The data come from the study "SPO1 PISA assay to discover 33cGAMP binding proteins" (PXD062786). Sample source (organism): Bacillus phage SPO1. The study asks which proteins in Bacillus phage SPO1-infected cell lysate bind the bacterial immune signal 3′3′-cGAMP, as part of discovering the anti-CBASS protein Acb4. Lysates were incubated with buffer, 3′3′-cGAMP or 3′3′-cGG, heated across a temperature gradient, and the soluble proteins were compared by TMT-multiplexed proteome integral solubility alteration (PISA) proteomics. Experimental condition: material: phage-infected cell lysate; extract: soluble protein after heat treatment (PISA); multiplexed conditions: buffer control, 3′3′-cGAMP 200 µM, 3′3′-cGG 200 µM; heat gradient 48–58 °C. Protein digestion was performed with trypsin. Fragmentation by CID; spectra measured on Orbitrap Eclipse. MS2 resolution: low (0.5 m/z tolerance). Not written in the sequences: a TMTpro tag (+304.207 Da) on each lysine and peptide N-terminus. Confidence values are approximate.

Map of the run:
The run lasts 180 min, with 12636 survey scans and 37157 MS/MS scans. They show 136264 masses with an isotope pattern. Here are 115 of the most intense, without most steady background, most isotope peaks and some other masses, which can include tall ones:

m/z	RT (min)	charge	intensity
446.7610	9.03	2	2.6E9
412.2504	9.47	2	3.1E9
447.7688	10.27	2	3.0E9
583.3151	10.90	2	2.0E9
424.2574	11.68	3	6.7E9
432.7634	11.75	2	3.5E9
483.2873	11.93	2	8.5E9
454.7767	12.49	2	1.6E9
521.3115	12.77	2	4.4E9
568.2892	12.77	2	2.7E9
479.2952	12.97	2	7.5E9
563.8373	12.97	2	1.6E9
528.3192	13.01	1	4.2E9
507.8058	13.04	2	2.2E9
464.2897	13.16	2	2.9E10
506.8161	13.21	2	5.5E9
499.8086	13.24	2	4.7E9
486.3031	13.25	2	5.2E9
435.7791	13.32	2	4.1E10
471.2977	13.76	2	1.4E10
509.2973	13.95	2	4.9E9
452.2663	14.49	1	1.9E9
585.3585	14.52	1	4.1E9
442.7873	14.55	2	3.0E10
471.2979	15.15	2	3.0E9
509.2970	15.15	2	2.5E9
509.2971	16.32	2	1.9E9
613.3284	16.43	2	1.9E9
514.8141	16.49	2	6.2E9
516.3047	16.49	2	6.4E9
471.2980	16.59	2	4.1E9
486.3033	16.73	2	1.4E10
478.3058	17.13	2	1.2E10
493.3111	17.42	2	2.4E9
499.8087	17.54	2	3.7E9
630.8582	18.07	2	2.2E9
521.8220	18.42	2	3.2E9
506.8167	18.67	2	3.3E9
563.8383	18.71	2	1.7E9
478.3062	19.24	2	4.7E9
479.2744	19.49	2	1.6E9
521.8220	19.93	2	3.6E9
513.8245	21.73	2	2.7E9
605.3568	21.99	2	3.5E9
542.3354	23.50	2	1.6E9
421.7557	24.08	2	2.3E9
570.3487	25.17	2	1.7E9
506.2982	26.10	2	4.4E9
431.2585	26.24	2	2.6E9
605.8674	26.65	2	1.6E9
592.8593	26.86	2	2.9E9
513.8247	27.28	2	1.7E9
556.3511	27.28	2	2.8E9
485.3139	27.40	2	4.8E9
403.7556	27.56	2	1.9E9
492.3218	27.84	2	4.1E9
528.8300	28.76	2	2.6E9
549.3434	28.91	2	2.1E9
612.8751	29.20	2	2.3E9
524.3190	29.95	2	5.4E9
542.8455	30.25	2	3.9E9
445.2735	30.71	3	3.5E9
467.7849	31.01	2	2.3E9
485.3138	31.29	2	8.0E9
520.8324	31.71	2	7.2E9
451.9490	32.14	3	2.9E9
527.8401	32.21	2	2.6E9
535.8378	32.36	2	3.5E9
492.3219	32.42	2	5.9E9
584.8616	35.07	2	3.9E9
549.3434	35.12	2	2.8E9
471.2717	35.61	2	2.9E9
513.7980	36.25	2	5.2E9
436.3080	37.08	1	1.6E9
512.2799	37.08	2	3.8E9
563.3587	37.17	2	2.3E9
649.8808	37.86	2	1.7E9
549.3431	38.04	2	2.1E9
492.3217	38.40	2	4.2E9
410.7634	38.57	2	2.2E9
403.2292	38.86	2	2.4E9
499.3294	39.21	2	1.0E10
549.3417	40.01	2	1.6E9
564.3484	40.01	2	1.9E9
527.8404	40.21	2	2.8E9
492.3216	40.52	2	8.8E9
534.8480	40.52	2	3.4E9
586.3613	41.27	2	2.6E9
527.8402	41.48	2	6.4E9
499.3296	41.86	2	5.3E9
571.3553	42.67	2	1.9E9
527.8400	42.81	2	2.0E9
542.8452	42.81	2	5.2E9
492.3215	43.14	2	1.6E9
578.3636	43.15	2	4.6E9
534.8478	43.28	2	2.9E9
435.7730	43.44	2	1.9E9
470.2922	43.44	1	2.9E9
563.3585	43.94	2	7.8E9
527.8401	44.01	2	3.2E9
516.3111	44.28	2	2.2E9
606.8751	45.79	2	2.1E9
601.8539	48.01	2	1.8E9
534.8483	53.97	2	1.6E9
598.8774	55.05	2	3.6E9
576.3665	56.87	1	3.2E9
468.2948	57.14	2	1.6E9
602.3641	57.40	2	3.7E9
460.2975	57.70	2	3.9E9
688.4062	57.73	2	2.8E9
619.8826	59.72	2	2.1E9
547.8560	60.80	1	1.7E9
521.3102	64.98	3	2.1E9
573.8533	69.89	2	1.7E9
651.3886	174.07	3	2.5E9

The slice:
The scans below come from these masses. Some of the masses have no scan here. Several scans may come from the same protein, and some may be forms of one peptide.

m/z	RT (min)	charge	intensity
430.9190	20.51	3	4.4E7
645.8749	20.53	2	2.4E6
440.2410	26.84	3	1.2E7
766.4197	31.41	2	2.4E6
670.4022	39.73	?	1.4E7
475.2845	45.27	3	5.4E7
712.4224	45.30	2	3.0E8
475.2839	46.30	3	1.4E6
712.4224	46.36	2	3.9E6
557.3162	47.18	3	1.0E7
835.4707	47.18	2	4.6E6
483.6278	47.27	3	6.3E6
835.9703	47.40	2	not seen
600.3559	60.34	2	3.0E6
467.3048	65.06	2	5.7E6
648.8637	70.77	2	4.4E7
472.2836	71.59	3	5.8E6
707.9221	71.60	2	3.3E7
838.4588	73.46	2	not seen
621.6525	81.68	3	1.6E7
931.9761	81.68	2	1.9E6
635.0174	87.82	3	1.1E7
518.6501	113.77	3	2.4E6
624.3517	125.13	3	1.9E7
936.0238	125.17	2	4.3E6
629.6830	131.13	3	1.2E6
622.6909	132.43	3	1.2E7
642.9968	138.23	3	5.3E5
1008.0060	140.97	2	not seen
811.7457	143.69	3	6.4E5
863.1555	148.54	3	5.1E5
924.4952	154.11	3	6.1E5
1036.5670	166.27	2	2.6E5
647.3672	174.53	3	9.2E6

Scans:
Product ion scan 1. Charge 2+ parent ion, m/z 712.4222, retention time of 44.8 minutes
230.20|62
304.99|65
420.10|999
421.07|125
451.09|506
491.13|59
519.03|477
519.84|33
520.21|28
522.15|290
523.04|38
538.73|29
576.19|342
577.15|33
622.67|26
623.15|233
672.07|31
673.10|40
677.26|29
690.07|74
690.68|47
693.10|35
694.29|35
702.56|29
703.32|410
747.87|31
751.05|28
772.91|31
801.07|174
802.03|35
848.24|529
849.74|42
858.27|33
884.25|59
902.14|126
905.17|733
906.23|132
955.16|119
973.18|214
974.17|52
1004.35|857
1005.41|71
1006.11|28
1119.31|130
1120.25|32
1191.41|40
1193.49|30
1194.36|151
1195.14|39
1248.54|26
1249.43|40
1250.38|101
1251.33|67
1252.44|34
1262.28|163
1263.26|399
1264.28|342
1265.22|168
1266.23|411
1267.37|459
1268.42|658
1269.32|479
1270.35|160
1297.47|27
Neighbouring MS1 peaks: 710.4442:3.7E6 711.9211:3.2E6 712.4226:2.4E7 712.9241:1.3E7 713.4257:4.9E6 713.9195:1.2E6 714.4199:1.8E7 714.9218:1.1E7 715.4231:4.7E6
Marked peaks: 451.09 y1 +K; 522.15 y2 +A; 623.15 y3 +T; 848.24 y5 +PQ; 905.17 y6 +G; 1004.35 y7 +V; 420.10 b1 +D; 519.03 b2 +V; 576.19 b3 +G; 673.10 b4 +P; 801.07 b5 +Q; 902.14 b6 +T; 973.18 b7 +A; 884.25 b6-H2O; 955.16 b7-H2O; 491.13 a2; 703.32 precursor-H2O++; 421.07 b1 isotope; 519.84 b2 isotope; 523.04 y2 isotope; 577.15 b3 isotope; 802.03 b5 isotope; 906.23 y6 isotope; 974.17 b7 isotope; 1005.41 y7 isotope
Proposed peptides:
- DVGPQTAK [99%]

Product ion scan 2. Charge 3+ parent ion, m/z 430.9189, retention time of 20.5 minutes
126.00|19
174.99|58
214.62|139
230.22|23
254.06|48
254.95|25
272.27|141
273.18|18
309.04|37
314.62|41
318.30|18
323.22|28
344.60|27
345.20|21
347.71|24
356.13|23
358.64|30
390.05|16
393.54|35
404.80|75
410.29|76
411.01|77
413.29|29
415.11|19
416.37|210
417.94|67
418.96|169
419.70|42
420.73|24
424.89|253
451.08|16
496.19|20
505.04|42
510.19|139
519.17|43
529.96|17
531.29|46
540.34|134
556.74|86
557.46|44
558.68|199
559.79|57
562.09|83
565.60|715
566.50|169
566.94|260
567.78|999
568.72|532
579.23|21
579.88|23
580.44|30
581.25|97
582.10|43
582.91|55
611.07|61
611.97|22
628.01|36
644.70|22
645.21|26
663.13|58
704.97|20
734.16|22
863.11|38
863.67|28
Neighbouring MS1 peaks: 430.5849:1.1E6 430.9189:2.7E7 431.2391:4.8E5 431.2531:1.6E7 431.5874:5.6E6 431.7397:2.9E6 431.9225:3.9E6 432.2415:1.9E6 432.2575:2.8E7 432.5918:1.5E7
Marked peaks: 174.99 y1 +R; 214.62 y3++ +RP; 628.01 y5 +AE; 314.62 y5++; 393.54 y7++ +GT; 417.94 b1 +L; 505.04 b2 +S; 562.09 b3 +G; 663.13 b4 +T; 734.16 b5 +A; 863.11 b6 +E; 510.19 b7++ +R; 558.68 b8++ +P; 424.89 precursor-H2O+++
Proposed peptides:
- LSGTAERPR [99%]

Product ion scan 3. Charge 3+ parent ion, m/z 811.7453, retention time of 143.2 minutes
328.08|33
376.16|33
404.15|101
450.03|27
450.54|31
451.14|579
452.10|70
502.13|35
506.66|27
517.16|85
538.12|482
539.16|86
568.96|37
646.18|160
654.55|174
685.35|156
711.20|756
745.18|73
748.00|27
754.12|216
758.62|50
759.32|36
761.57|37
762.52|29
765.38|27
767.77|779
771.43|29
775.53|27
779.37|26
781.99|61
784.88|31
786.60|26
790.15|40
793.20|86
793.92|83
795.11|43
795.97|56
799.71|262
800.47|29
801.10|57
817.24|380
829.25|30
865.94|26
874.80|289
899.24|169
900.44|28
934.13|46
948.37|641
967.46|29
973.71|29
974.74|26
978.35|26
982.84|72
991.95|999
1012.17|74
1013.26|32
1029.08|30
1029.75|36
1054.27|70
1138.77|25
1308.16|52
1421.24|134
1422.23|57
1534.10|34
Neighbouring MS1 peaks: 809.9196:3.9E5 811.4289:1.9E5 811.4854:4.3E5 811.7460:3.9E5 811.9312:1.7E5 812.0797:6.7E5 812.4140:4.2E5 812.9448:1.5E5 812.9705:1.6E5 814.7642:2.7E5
Marked peaks: 451.14 y1 +K; 538.12 y2 +S; 685.35 y3 +F; 899.24 y5 +VD; 450.03 y5++; 506.66 y6++ +I; 1308.16 b10; 654.55 b10++; 1421.24 b11 +I; 711.20 b11++; 767.77 b12++ +I; 817.24 b13++ +V; 874.80 b14++ +D; 948.37 b15++ +F; 991.95 b16++ +S; 517.16 b8-H2O++; 982.84 b16-H2O++; 793.20 a6; 646.18 b10-H2O++ or b10-NH3++; 452.10 y1 isotope; 539.16 y2 isotope; 1422.23 b11 isotope
Proposed peptides:
- TGEGDGDDEQIIVDFSK [90%]

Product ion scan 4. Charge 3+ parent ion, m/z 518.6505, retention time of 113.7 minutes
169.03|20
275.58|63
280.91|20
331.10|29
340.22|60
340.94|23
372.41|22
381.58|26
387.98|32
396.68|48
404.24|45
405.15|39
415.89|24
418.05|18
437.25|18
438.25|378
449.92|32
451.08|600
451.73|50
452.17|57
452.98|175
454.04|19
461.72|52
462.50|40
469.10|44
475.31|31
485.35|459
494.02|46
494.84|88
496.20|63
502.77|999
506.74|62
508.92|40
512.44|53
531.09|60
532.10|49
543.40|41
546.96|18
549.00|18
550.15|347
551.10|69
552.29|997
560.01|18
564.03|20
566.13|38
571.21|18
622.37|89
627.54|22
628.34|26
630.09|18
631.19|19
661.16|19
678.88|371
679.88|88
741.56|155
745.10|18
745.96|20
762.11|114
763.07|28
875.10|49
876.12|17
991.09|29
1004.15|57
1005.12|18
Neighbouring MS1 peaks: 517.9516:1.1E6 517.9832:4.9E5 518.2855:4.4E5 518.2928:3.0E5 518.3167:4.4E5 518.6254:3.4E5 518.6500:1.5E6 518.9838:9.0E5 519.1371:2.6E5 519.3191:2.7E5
Marked peaks: 451.08 y1 +K; 550.15 y2 +V; 275.58 y2++; 396.68 y4++ +LE; 762.11 b4; 381.58 b4++; 438.25 b5++ +L; 502.77 b6++ +E; 552.29 b7++ +V; 551.10 y2 isotope; 763.07 b4 isotope
Proposed peptides:
- ELTNLEVK [99%]

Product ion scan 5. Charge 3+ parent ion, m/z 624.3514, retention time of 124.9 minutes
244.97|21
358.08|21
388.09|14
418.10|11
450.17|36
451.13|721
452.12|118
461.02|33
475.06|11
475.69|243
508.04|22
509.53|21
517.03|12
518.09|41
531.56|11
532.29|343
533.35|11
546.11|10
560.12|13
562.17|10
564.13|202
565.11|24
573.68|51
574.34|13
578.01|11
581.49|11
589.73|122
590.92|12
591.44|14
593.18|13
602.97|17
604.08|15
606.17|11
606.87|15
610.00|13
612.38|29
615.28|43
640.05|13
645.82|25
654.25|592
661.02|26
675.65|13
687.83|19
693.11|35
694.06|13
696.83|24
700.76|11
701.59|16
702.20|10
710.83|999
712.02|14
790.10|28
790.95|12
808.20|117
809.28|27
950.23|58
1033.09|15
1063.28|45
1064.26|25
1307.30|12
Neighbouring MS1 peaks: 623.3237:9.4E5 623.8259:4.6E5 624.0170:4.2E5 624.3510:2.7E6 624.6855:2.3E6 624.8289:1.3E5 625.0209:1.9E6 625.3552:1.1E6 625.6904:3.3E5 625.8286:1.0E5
Marked peaks: 451.13 y1 +K; 564.13 y2 +L; 693.11 y3 +E; 808.20 y4 +D; 244.97 b2++ +IA; 950.23 b6; 475.69 b6++; 1063.28 b7 +I; 532.29 b7++; 589.73 b8++ +D; 654.25 b9++ +E; 710.83 b10++ +L; 452.12 y1 isotope; 565.11 y2 isotope; 694.06 y3 isotope; 809.28 y4 isotope; 1064.26 b7 isotope
Proposed peptides:
- IAM(+15.99)ENAIDELK [99%]

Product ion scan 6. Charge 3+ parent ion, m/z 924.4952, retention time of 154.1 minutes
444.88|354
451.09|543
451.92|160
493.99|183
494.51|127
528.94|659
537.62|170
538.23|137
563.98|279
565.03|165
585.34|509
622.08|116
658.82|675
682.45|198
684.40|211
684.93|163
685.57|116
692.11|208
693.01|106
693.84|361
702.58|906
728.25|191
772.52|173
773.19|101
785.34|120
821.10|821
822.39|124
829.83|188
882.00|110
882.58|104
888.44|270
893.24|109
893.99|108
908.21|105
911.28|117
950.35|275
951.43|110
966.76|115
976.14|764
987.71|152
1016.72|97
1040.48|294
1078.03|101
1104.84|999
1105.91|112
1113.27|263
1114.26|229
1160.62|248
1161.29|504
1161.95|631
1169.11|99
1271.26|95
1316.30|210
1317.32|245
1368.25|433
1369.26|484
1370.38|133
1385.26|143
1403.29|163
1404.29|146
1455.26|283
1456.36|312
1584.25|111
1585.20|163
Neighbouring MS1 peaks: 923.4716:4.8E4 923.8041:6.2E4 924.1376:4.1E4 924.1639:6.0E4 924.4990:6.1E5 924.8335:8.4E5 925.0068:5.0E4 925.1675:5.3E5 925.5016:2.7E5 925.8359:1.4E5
Marked peaks: 451.09 y1 +K; 563.98 y2 +L; 692.11 y3 +Q; 821.10 y4 +E; 950.35 y5 +E; 1113.27 y6 +Y; 1271.26 y8 +SA; 1368.25 y9 +P; 684.93 y9++; 728.25 y10++ +S; 893.24 y13++ +SIE; 622.08 b3 +FLG; 444.88 b5++ +HE; 493.99 b6++ +V; 537.62 b7++ +S; 1316.30 b9 +IE; 658.82 b9++; 1403.29 b10 +S; 702.58 b10++; 829.83 b13++ +PSA; 911.28 b14++ +Y; 976.14 b15++ +E; 1040.48 b16++ +E; 1104.84 b17++ +Q; 1161.29 b18++ +L; 785.34 b12-H2O++; 966.76 b15-H2O++; 693.01 y3 isotope; 951.43 y5 isotope; 1114.26 y6 isotope; 1404.29 b10 isotope
Proposed peptides:
- FLGHEVSIESPSAYEEQLK [99%]

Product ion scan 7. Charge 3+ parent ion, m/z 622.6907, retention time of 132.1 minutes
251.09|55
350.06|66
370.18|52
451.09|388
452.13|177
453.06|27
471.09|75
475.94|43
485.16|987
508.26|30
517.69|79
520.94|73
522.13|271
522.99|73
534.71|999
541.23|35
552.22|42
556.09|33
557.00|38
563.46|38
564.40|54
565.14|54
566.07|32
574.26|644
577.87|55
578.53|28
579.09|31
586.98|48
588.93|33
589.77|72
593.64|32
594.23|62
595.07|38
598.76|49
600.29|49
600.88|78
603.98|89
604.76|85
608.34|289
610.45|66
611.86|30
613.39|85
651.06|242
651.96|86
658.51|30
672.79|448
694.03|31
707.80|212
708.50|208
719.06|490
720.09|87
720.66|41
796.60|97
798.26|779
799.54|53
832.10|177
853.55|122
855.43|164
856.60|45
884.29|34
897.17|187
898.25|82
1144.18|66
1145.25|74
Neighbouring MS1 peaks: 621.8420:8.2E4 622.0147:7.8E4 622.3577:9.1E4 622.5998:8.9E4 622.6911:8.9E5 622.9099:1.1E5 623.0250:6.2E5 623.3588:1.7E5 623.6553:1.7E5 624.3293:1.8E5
Marked peaks: 451.09 y1 +K; 522.13 y2 +A; 651.06 y3 +E; 798.26 y4 +F; 897.17 y5 +V; 517.69 y6++ +H; 574.26 y7++ +L; 603.98 b3 +AEV; 719.06 b4 +D; 832.10 b5 +L; 485.16 b6++ +H; 534.71 b7++ +V; 608.34 b8++ +F; 672.79 b9++ +E; 708.50 b10++ +A; 522.99 y2 isotope; 651.96 y3 isotope; 720.09 b4 isotope; 898.25 y5 isotope
Proposed peptides:
- AEVDLHVFEAK [99%]

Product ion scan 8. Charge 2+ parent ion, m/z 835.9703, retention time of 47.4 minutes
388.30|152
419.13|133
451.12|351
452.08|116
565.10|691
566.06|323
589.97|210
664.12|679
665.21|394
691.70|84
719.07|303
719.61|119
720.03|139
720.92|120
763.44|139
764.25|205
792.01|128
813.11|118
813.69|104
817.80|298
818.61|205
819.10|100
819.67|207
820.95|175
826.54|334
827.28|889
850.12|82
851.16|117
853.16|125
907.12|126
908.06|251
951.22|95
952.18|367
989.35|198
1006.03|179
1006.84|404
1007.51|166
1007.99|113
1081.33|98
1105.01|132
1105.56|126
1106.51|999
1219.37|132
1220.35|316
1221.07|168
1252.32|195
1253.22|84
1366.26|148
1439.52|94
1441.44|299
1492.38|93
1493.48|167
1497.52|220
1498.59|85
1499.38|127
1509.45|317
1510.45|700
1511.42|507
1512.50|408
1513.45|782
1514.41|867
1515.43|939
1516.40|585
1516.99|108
Marked peaks: 451.12 y1 +K; 565.10 y2 +N; 664.12 y3 +V; 763.44 y4 +V; 850.12 y5 +S; 951.22 y6 +T; 419.13 b1 +N; 589.97 b3 +GN; 719.07 b4 +E; 907.12 b6 +TS; 1219.37 b9 +VVN; 989.35 b7-NH3; 826.54 precursor-H2O++; 452.08 y1 isotope; 566.06 y2 isotope
Proposed peptides:
- NGNETSVVNK as its M+1 isotope [95%]

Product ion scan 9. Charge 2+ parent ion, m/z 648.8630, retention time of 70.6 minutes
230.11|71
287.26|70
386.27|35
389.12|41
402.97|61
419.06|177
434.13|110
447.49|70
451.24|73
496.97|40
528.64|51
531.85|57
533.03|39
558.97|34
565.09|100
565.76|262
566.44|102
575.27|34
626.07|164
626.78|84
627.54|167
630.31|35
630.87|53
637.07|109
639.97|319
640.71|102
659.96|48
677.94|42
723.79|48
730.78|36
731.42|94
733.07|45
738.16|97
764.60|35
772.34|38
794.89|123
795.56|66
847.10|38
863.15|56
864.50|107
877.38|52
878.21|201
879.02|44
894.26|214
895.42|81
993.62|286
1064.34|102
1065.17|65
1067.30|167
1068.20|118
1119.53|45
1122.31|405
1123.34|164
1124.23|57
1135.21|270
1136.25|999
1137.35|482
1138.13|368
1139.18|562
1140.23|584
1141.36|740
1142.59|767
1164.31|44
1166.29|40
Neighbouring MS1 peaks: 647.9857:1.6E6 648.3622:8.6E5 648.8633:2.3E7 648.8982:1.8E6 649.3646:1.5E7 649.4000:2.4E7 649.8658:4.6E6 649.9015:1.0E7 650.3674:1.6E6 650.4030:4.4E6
Marked peaks: 402.97 y3 +VER; 558.97 y5 +GV; 731.42 y7 +AT; 878.21 y8 +F; 419.06 b1 +N; 637.07 b3 +FA; 738.16 b4 +T; 894.26 b6 +GV; 1122.31 b8 +VE; 877.38 b6-NH3; 639.97 precursor-H2O++; 879.02 y8 isotope; 895.42 b6 isotope; 1123.34 b8 isotope
Proposed peptides:
- NFATGVVER [99%]

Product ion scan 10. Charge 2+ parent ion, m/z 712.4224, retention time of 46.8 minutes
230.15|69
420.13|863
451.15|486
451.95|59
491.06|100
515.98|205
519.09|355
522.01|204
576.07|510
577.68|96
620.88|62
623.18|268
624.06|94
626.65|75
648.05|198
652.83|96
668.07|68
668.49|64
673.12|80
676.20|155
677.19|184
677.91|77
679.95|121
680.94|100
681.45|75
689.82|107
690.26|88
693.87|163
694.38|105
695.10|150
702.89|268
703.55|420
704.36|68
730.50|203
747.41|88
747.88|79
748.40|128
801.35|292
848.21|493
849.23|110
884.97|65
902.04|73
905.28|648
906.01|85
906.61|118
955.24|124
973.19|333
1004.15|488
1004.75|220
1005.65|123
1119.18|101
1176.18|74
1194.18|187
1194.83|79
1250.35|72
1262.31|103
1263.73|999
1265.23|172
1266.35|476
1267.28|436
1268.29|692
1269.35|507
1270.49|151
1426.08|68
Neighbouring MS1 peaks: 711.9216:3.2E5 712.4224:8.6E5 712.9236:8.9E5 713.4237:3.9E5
Same precursor as scan 1, but 2 min later. Shared peaks include scan 1's b6, b7, y1, y2, y3, y5, y6 and y7.
Marked peaks: 451.15 y1 +K; 522.01 y2 +A; 623.18 y3 +T; 848.21 y5 +PQ; 905.28 y6 +G; 1004.15 y7 +V; 420.13 b1 +D; 519.09 b2 +V; 576.07 b3 +G; 673.12 b4 +P; 801.35 b5 +Q; 902.04 b6 +T; 973.19 b7 +A; 955.24 b7-H2O; 491.06 a2; 703.55 precursor-H2O++; 624.06 y3 isotope; 849.23 y5 isotope
Proposed peptides:
- DVGPQTAK [99%]

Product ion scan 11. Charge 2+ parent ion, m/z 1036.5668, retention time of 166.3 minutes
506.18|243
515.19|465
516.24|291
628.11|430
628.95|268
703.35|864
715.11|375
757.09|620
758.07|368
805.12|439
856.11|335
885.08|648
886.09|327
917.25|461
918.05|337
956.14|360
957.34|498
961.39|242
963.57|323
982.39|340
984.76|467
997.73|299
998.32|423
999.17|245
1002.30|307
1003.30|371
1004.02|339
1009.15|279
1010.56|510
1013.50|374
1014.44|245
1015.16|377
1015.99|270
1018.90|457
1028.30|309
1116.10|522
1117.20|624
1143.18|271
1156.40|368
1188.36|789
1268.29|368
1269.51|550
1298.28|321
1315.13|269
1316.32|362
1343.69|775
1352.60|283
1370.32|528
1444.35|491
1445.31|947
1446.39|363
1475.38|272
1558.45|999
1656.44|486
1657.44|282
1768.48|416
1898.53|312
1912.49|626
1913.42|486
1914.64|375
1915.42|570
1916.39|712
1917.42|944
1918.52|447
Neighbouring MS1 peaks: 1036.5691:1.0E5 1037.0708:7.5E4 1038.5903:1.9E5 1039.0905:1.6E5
Marked peaks: 917.25 y8; 1116.10 y10 +AQ; 1444.35 y13 +EQA; 515.19 b2 +PL; 628.11 b3 +L; 757.09 b4 +E; 885.08 b5 +Q; 956.14 b6 +A; 1268.29 b9 +AQL; 1009.15 b7-H2O; 1352.60 b10-NH3; 758.07 b4 isotope; 886.09 b5 isotope
Proposed peptides:
- PLLEQAAQLTGNDELR [99%]

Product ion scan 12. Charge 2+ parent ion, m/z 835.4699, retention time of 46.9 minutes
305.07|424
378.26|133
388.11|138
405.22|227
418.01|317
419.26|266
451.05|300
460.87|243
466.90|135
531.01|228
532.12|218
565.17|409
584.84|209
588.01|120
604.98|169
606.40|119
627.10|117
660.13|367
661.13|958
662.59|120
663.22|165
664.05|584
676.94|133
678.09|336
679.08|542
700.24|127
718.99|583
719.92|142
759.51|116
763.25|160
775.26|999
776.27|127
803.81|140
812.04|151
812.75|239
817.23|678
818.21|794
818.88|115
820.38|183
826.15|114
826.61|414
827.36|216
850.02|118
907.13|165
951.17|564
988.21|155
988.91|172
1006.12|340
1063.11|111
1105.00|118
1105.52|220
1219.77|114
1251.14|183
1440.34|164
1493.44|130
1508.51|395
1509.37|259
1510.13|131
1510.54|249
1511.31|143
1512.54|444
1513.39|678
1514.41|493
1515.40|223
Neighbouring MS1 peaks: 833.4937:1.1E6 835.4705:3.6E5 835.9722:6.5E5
Marked peaks: 451.05 y1 +K; 565.17 y2 +N; 664.05 y3 +V; 763.25 y4 +V; 951.17 y6 +TS; 718.99 b4; 907.13 b6 +TS; 1006.12 b7 +V; 988.21 b7-H2O; 826.61 precursor-H2O++; 719.92 b4 isotope
Proposed peptides:
- NGNETSVVNK [99%]

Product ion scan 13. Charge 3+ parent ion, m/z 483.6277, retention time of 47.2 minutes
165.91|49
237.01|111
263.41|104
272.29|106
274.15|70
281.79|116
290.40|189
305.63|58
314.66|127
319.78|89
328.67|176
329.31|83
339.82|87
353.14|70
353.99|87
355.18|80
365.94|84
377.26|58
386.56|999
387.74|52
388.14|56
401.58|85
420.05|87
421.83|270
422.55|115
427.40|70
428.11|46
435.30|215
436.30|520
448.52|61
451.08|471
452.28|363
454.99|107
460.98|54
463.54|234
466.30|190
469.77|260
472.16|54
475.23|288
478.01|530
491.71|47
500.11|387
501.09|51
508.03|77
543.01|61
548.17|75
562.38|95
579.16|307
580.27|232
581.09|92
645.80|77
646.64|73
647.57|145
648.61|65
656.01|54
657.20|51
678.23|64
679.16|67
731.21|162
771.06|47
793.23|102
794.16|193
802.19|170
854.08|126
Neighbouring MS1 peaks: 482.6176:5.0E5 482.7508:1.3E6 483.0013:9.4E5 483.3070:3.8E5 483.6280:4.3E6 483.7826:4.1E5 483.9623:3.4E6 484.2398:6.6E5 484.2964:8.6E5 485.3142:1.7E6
Marked peaks: 451.08 y1 +K; 579.16 y2 +Q; 290.40 y2++; 339.82 y3++ +V; 272.29 b2++ +HT; 328.67 b3++ +I; 386.56 b4++ +D; 500.11 b6++ +VQ; 562.38 y2-NH3; 478.01 precursor-H2O+++
Proposed peptides:
- HTIDVQK [85%]

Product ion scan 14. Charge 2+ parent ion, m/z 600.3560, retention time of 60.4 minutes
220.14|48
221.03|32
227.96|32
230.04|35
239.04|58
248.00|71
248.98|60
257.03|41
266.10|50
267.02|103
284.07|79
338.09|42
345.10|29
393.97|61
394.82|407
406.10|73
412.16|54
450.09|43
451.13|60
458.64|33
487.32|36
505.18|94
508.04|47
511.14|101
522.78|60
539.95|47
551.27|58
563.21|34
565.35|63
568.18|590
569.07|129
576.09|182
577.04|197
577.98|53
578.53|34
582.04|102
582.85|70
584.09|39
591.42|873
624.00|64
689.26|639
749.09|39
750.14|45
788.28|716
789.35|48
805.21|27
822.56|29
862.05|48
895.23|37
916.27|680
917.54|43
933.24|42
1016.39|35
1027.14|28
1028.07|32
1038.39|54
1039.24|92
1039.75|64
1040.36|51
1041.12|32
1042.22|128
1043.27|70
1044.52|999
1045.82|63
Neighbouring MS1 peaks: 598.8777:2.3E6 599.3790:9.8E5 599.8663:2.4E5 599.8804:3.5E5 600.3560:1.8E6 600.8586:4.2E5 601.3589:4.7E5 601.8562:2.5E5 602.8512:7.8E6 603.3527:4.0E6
Marked peaks: 284.07 y2 +QH; 412.16 y3 +Q; 511.14 y4 +V; 406.10 b1 +T; 505.18 b2 +V; 576.09 b3 +A; 689.26 b4 +L; 788.28 b5 +V; 916.27 b6 +Q; 1044.52 b7 +Q; 267.02 y2-NH3; 393.97 y3-H2O; 591.42 precursor-H2O++; 789.35 b5 isotope
Proposed peptides:
- TVALVQQH [99%]

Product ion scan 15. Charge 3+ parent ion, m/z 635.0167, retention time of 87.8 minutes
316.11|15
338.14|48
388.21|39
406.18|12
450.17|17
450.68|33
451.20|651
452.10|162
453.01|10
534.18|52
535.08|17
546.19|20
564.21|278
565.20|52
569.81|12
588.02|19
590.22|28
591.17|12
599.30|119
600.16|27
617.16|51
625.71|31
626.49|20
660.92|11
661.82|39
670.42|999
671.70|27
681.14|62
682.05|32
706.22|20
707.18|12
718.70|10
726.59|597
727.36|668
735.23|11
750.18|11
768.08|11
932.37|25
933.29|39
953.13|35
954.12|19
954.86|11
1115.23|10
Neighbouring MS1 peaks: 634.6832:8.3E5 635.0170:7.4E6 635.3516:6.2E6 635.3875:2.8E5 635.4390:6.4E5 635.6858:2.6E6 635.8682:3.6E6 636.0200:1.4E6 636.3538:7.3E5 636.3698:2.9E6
Marked peaks: 451.20 y1 +K; 564.21 y2 +L; 534.18 b2 +TQ; 681.14 b3 +F; 599.30 b8++; 670.42 b10++ +AA; 727.36 b11++ +L; 932.37 y6-H2O; 933.29 y6-NH3; 590.22 b8-H2O++; 625.71 b9-H2O++; 452.10 y1 isotope; 535.08 b2 isotope; 565.20 y2 isotope; 682.05 b3 isotope
Proposed peptides:
- TQFSGQDEAALK [99%]

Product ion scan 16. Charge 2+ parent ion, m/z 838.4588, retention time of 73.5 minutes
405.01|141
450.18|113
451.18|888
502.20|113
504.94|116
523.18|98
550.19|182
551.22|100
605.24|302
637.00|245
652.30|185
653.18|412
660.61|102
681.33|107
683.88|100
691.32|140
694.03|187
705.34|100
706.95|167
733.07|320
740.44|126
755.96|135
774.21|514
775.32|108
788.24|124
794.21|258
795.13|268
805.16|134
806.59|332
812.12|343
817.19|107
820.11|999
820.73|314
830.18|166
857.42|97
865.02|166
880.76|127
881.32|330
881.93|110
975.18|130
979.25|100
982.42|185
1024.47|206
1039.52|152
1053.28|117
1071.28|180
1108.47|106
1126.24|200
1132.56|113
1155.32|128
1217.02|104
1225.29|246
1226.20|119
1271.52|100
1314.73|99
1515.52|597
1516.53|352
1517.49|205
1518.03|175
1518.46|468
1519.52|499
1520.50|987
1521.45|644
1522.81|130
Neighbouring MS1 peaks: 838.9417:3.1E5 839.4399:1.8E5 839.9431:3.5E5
Marked peaks: 451.18 y1 +K; 550.19 y2 +V; 637.00 y3 +S; 694.03 y4 +G; 795.13 y5 +T; 1071.28 y7 +FE; 605.24 b3 +GNE; 881.32 b5 +FE; 982.42 b6 +T; 1126.24 b8 +GS; 1225.29 b9 +V; 1053.28 y7-H2O; 1226.20 b9 isotope
Proposed peptides:
- GNEFETGSVK [99%]

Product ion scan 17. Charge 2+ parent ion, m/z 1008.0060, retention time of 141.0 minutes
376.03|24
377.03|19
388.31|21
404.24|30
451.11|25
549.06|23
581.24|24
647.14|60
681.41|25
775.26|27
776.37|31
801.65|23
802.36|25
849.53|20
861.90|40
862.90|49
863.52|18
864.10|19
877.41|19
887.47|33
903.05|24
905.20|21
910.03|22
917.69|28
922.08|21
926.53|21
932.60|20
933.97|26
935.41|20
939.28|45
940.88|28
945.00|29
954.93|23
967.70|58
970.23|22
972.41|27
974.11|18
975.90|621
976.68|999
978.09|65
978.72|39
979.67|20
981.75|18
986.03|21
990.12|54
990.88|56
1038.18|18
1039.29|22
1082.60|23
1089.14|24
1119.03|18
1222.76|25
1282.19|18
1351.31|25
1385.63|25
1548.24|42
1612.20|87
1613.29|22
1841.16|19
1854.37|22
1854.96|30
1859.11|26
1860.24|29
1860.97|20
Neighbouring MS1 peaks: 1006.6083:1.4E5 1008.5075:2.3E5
Marked peaks: 451.11 y3 +YIR; 404.24 b1 +V; 647.14 b4 +AGD; 776.37 b5 +E
Proposed peptides:
- VAGDEM(+15.99)DDAIINYIR [90%]

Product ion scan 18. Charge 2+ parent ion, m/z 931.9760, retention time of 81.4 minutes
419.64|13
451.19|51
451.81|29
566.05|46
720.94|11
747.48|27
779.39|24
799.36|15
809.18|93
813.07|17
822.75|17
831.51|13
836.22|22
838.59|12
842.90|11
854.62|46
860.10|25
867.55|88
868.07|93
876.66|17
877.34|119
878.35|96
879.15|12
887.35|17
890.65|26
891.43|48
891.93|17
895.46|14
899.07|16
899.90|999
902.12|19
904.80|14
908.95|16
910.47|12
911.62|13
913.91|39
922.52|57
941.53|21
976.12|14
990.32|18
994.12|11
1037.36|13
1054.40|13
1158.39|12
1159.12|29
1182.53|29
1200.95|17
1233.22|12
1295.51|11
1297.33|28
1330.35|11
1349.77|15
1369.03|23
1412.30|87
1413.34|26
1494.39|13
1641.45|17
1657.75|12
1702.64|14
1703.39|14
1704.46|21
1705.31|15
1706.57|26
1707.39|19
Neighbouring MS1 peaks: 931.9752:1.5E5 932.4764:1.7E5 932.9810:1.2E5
Marked peaks: 451.19 y1 +K; 1182.53 b8; 1412.30 b10 +DD; 809.18 y5 or b4-NH3; 1413.34 b10 isotope
Proposed peptides:
- NM(+15.99)M(+15.99)IDIGADDK [90%]

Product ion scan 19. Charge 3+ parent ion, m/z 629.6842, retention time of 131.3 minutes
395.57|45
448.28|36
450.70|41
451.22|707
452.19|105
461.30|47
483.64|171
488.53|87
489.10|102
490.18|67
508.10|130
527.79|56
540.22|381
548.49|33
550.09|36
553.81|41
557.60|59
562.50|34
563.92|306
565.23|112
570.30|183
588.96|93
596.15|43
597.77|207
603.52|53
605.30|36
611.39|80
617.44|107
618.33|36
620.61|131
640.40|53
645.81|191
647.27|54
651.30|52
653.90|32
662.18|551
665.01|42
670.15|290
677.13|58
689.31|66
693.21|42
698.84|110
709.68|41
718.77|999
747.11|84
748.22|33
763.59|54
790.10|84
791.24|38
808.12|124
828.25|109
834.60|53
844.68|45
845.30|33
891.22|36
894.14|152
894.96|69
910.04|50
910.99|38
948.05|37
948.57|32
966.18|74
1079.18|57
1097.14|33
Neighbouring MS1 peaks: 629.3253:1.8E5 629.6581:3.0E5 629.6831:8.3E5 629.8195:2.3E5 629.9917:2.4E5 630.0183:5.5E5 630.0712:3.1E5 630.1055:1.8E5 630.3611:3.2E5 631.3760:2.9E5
Relative to scan 5, the neutral mass is about 16.00 Da heavier. Shared peaks include that scan's y1, y2, y3 and y4. Moved by the same mass, divided by the ion's charge: that scan's b6 to 966.18, b6++ to 483.64, b7++ to 540.22, b8++ to 597.77, b9++ to 662.18.
Marked peaks: 451.22 y1 +K; 563.92 y2 +L; 693.21 y3 +E; 808.12 y4 +D; 553.81 y7++ +NAI; 489.10 b2 +IA; 966.18 b6; 483.64 b6++; 540.22 b7++ +I; 597.77 b8++ +D; 662.18 b9++ +E; 718.77 b10++ +L; 790.10 y4-H2O; 452.19 y1 isotope
Proposed peptides:
- IAM(+31.99)ENAIDELK [85%]

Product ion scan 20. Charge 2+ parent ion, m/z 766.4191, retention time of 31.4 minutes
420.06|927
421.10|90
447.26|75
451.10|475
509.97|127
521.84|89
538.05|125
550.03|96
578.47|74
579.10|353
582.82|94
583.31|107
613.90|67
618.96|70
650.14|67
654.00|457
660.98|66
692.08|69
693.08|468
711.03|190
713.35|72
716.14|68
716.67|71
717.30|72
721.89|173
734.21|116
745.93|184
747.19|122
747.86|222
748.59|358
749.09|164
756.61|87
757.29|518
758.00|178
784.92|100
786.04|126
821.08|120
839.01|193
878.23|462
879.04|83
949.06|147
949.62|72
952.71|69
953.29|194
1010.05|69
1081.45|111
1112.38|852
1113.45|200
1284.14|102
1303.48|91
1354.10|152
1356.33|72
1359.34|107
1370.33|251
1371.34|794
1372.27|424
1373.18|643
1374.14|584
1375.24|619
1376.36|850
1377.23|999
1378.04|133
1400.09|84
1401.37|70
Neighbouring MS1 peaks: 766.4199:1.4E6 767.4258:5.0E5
Marked peaks: 451.10 y1 +K; 579.10 y3 +GA; 693.08 y4 +N; 878.23 y6 +GQ; 949.06 y7 +A; 1112.38 y8 +Y; 420.06 b1 +D; 582.82 b2 +Y; 654.00 b3 +A; 711.03 b4 +G; 839.01 b5 +Q; 953.29 b6 +N; 1010.05 b7 +G; 1081.45 b8 +A; 821.08 y5 or b5-H2O; 757.29 precursor-H2O++; 758.00 precursor-NH3++; 421.10 b1 isotope; 879.04 y6 isotope; 1113.45 y8 isotope
Proposed peptides:
- DYAGQNGAK [99%]

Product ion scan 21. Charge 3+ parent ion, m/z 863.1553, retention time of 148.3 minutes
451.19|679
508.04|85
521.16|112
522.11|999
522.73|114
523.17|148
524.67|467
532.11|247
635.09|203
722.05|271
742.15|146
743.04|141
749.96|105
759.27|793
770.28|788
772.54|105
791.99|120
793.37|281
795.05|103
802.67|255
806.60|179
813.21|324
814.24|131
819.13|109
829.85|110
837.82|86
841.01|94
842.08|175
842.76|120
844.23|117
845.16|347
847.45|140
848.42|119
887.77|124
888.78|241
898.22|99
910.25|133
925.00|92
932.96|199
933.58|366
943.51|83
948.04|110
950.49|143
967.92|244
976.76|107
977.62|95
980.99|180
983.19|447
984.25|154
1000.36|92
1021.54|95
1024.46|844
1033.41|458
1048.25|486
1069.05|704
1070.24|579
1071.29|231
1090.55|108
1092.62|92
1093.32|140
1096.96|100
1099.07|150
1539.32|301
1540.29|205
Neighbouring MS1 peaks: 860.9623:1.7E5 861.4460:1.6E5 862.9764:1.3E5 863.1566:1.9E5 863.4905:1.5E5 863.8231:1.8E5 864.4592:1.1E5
Marked peaks: 451.19 y1 +K; 522.11 y2 +A; 635.09 y3 +L; 722.05 y4 +S; 793.37 y5 +A; 1048.25 y8 +PSA; 524.67 y8++; 759.27 y12++; 802.67 y13++ +S; 887.77 y15++ +GL; 532.11 b2 +QV; 742.15 b4 +PI; 813.21 b5 +A; 983.19 b7 +GL; 770.28 b12++; 819.13 b13++ +P; 898.22 b15++ +SA; 933.58 b16++ +A; 976.76 b17++ +S; 1033.41 b18++ +L; 1069.05 b19++ +A; 888.78 b15-H2O++; 967.92 b17-H2O++; 1024.46 b18-H2O++; 814.24 b5 isotope; 984.25 b7 isotope
Proposed peptides:
- QVPIAGLSPDQEPSAASLAK [99%]

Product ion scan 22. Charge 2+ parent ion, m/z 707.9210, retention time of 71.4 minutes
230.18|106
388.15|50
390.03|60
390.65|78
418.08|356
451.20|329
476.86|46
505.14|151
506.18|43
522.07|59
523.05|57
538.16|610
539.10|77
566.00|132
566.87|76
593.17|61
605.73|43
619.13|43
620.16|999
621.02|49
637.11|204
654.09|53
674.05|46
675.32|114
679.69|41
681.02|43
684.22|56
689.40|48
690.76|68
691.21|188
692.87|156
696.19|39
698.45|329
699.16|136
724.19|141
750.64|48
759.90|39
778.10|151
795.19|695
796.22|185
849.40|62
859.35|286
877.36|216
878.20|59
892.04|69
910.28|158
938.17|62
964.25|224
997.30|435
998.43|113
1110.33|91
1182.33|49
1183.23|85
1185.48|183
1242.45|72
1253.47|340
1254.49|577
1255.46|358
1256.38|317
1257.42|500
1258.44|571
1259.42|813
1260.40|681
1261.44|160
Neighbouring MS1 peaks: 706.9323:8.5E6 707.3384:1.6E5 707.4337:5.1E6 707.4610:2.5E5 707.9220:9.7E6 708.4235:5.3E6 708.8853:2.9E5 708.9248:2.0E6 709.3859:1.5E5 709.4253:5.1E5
Marked peaks: 451.20 y1 +K; 538.16 y2 +S; 637.11 y3 +V; 724.19 y4 +S; 795.19 y5 +A; 910.28 y6 +D; 997.30 y7 +S; 418.08 b1 +L; 505.14 b2 +S; 620.16 b3 +D; 691.21 b4 +A; 778.10 b5 +S; 877.36 b6 +V; 964.25 b7 +S; 619.13 y3-H2O; 859.35 b6-H2O; 390.03 a1; 849.40 a6; 698.45 precursor-H2O++; 506.18 b2 isotope; 539.10 y2 isotope; 621.02 b3 isotope; 796.22 y5 isotope; 878.20 b6 isotope; 998.43 y7 isotope
Proposed peptides:
- LSDASVSK [99%]

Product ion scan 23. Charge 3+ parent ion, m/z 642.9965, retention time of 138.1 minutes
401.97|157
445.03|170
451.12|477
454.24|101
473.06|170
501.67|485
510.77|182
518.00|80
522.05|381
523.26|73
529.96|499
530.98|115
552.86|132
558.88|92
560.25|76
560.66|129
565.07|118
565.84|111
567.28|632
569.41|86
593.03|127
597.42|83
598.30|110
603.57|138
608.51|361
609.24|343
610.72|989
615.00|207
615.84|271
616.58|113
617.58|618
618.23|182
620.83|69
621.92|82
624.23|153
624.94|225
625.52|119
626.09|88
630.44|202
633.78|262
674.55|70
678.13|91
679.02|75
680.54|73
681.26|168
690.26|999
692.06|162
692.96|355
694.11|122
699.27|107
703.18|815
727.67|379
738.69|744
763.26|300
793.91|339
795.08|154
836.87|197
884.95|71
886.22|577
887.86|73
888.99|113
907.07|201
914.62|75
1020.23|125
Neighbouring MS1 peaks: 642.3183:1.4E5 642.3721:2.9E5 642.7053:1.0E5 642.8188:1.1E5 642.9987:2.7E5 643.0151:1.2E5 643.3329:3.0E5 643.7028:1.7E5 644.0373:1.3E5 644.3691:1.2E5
Marked peaks: 401.97 y3 +M(+15.99)VH; 529.96 y5 +GA; 692.96 y6 +Y; 793.91 y7 +T; 610.72 y11++; 567.28 b8++; 617.58 b9++ +T; 699.27 b10++ +Y; 727.67 b11++ +G; 763.26 b12++ +A; 836.87 b13++ +M(+15.99); 886.22 b14++ +V; 608.51 b9-H2O++; 690.26 b10-H2O++; 473.06 y4 or b2-H2O; 501.67 b7-H2O++ or y9-H2O++; 510.77 b7++ or y9++; 907.07 y8 or b6; 1020.23 y9 or b7; 530.98 y5 isotope; 694.11 y6 isotope; 795.08 y7 isotope
Proposed peptides:
- EGTDLSIITYGAM(+15.99)VH [99%]

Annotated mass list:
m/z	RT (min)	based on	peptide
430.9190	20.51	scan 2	LSGTAERPR
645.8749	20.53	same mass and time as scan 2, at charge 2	LSGTAERPR
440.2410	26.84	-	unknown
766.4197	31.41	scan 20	DYAGQNGAK
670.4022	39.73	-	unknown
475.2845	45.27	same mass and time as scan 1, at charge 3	DVGPQTAK
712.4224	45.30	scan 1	DVGPQTAK
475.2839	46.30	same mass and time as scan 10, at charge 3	DVGPQTAK
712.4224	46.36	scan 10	DVGPQTAK
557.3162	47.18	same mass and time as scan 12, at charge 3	NGNETSVVNK
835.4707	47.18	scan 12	NGNETSVVNK
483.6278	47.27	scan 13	HTIDVQK
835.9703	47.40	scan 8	NGNETSVVNK as its M+1 isotope
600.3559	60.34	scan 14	TVALVQQH
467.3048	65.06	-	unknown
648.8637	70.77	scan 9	NFATGVVER
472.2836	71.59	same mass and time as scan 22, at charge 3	LSDASVSK
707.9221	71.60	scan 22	LSDASVSK
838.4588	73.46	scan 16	GNEFETGSVK
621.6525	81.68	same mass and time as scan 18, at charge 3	NM(+15.99)M(+15.99)IDIGADDK
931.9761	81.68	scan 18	NM(+15.99)M(+15.99)IDIGADDK
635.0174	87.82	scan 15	TQFSGQDEAALK
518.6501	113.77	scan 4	ELTNLEVK
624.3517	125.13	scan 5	IAM(+15.99)ENAIDELK
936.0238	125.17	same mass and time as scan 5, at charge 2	IAM(+15.99)ENAIDELK
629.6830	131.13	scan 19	IAM(+31.99)ENAIDELK
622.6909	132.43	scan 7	AEVDLHVFEAK
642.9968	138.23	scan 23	EGTDLSIITYGAM(+15.99)VH
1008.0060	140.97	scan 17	VAGDEM(+15.99)DDAIINYIR
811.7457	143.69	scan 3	TGEGDGDDEQIIVDFSK
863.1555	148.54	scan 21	QVPIAGLSPDQEPSAASLAK
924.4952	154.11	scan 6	FLGHEVSIESPSAYEEQLK
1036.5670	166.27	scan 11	PLLEQAAQLTGNDELR
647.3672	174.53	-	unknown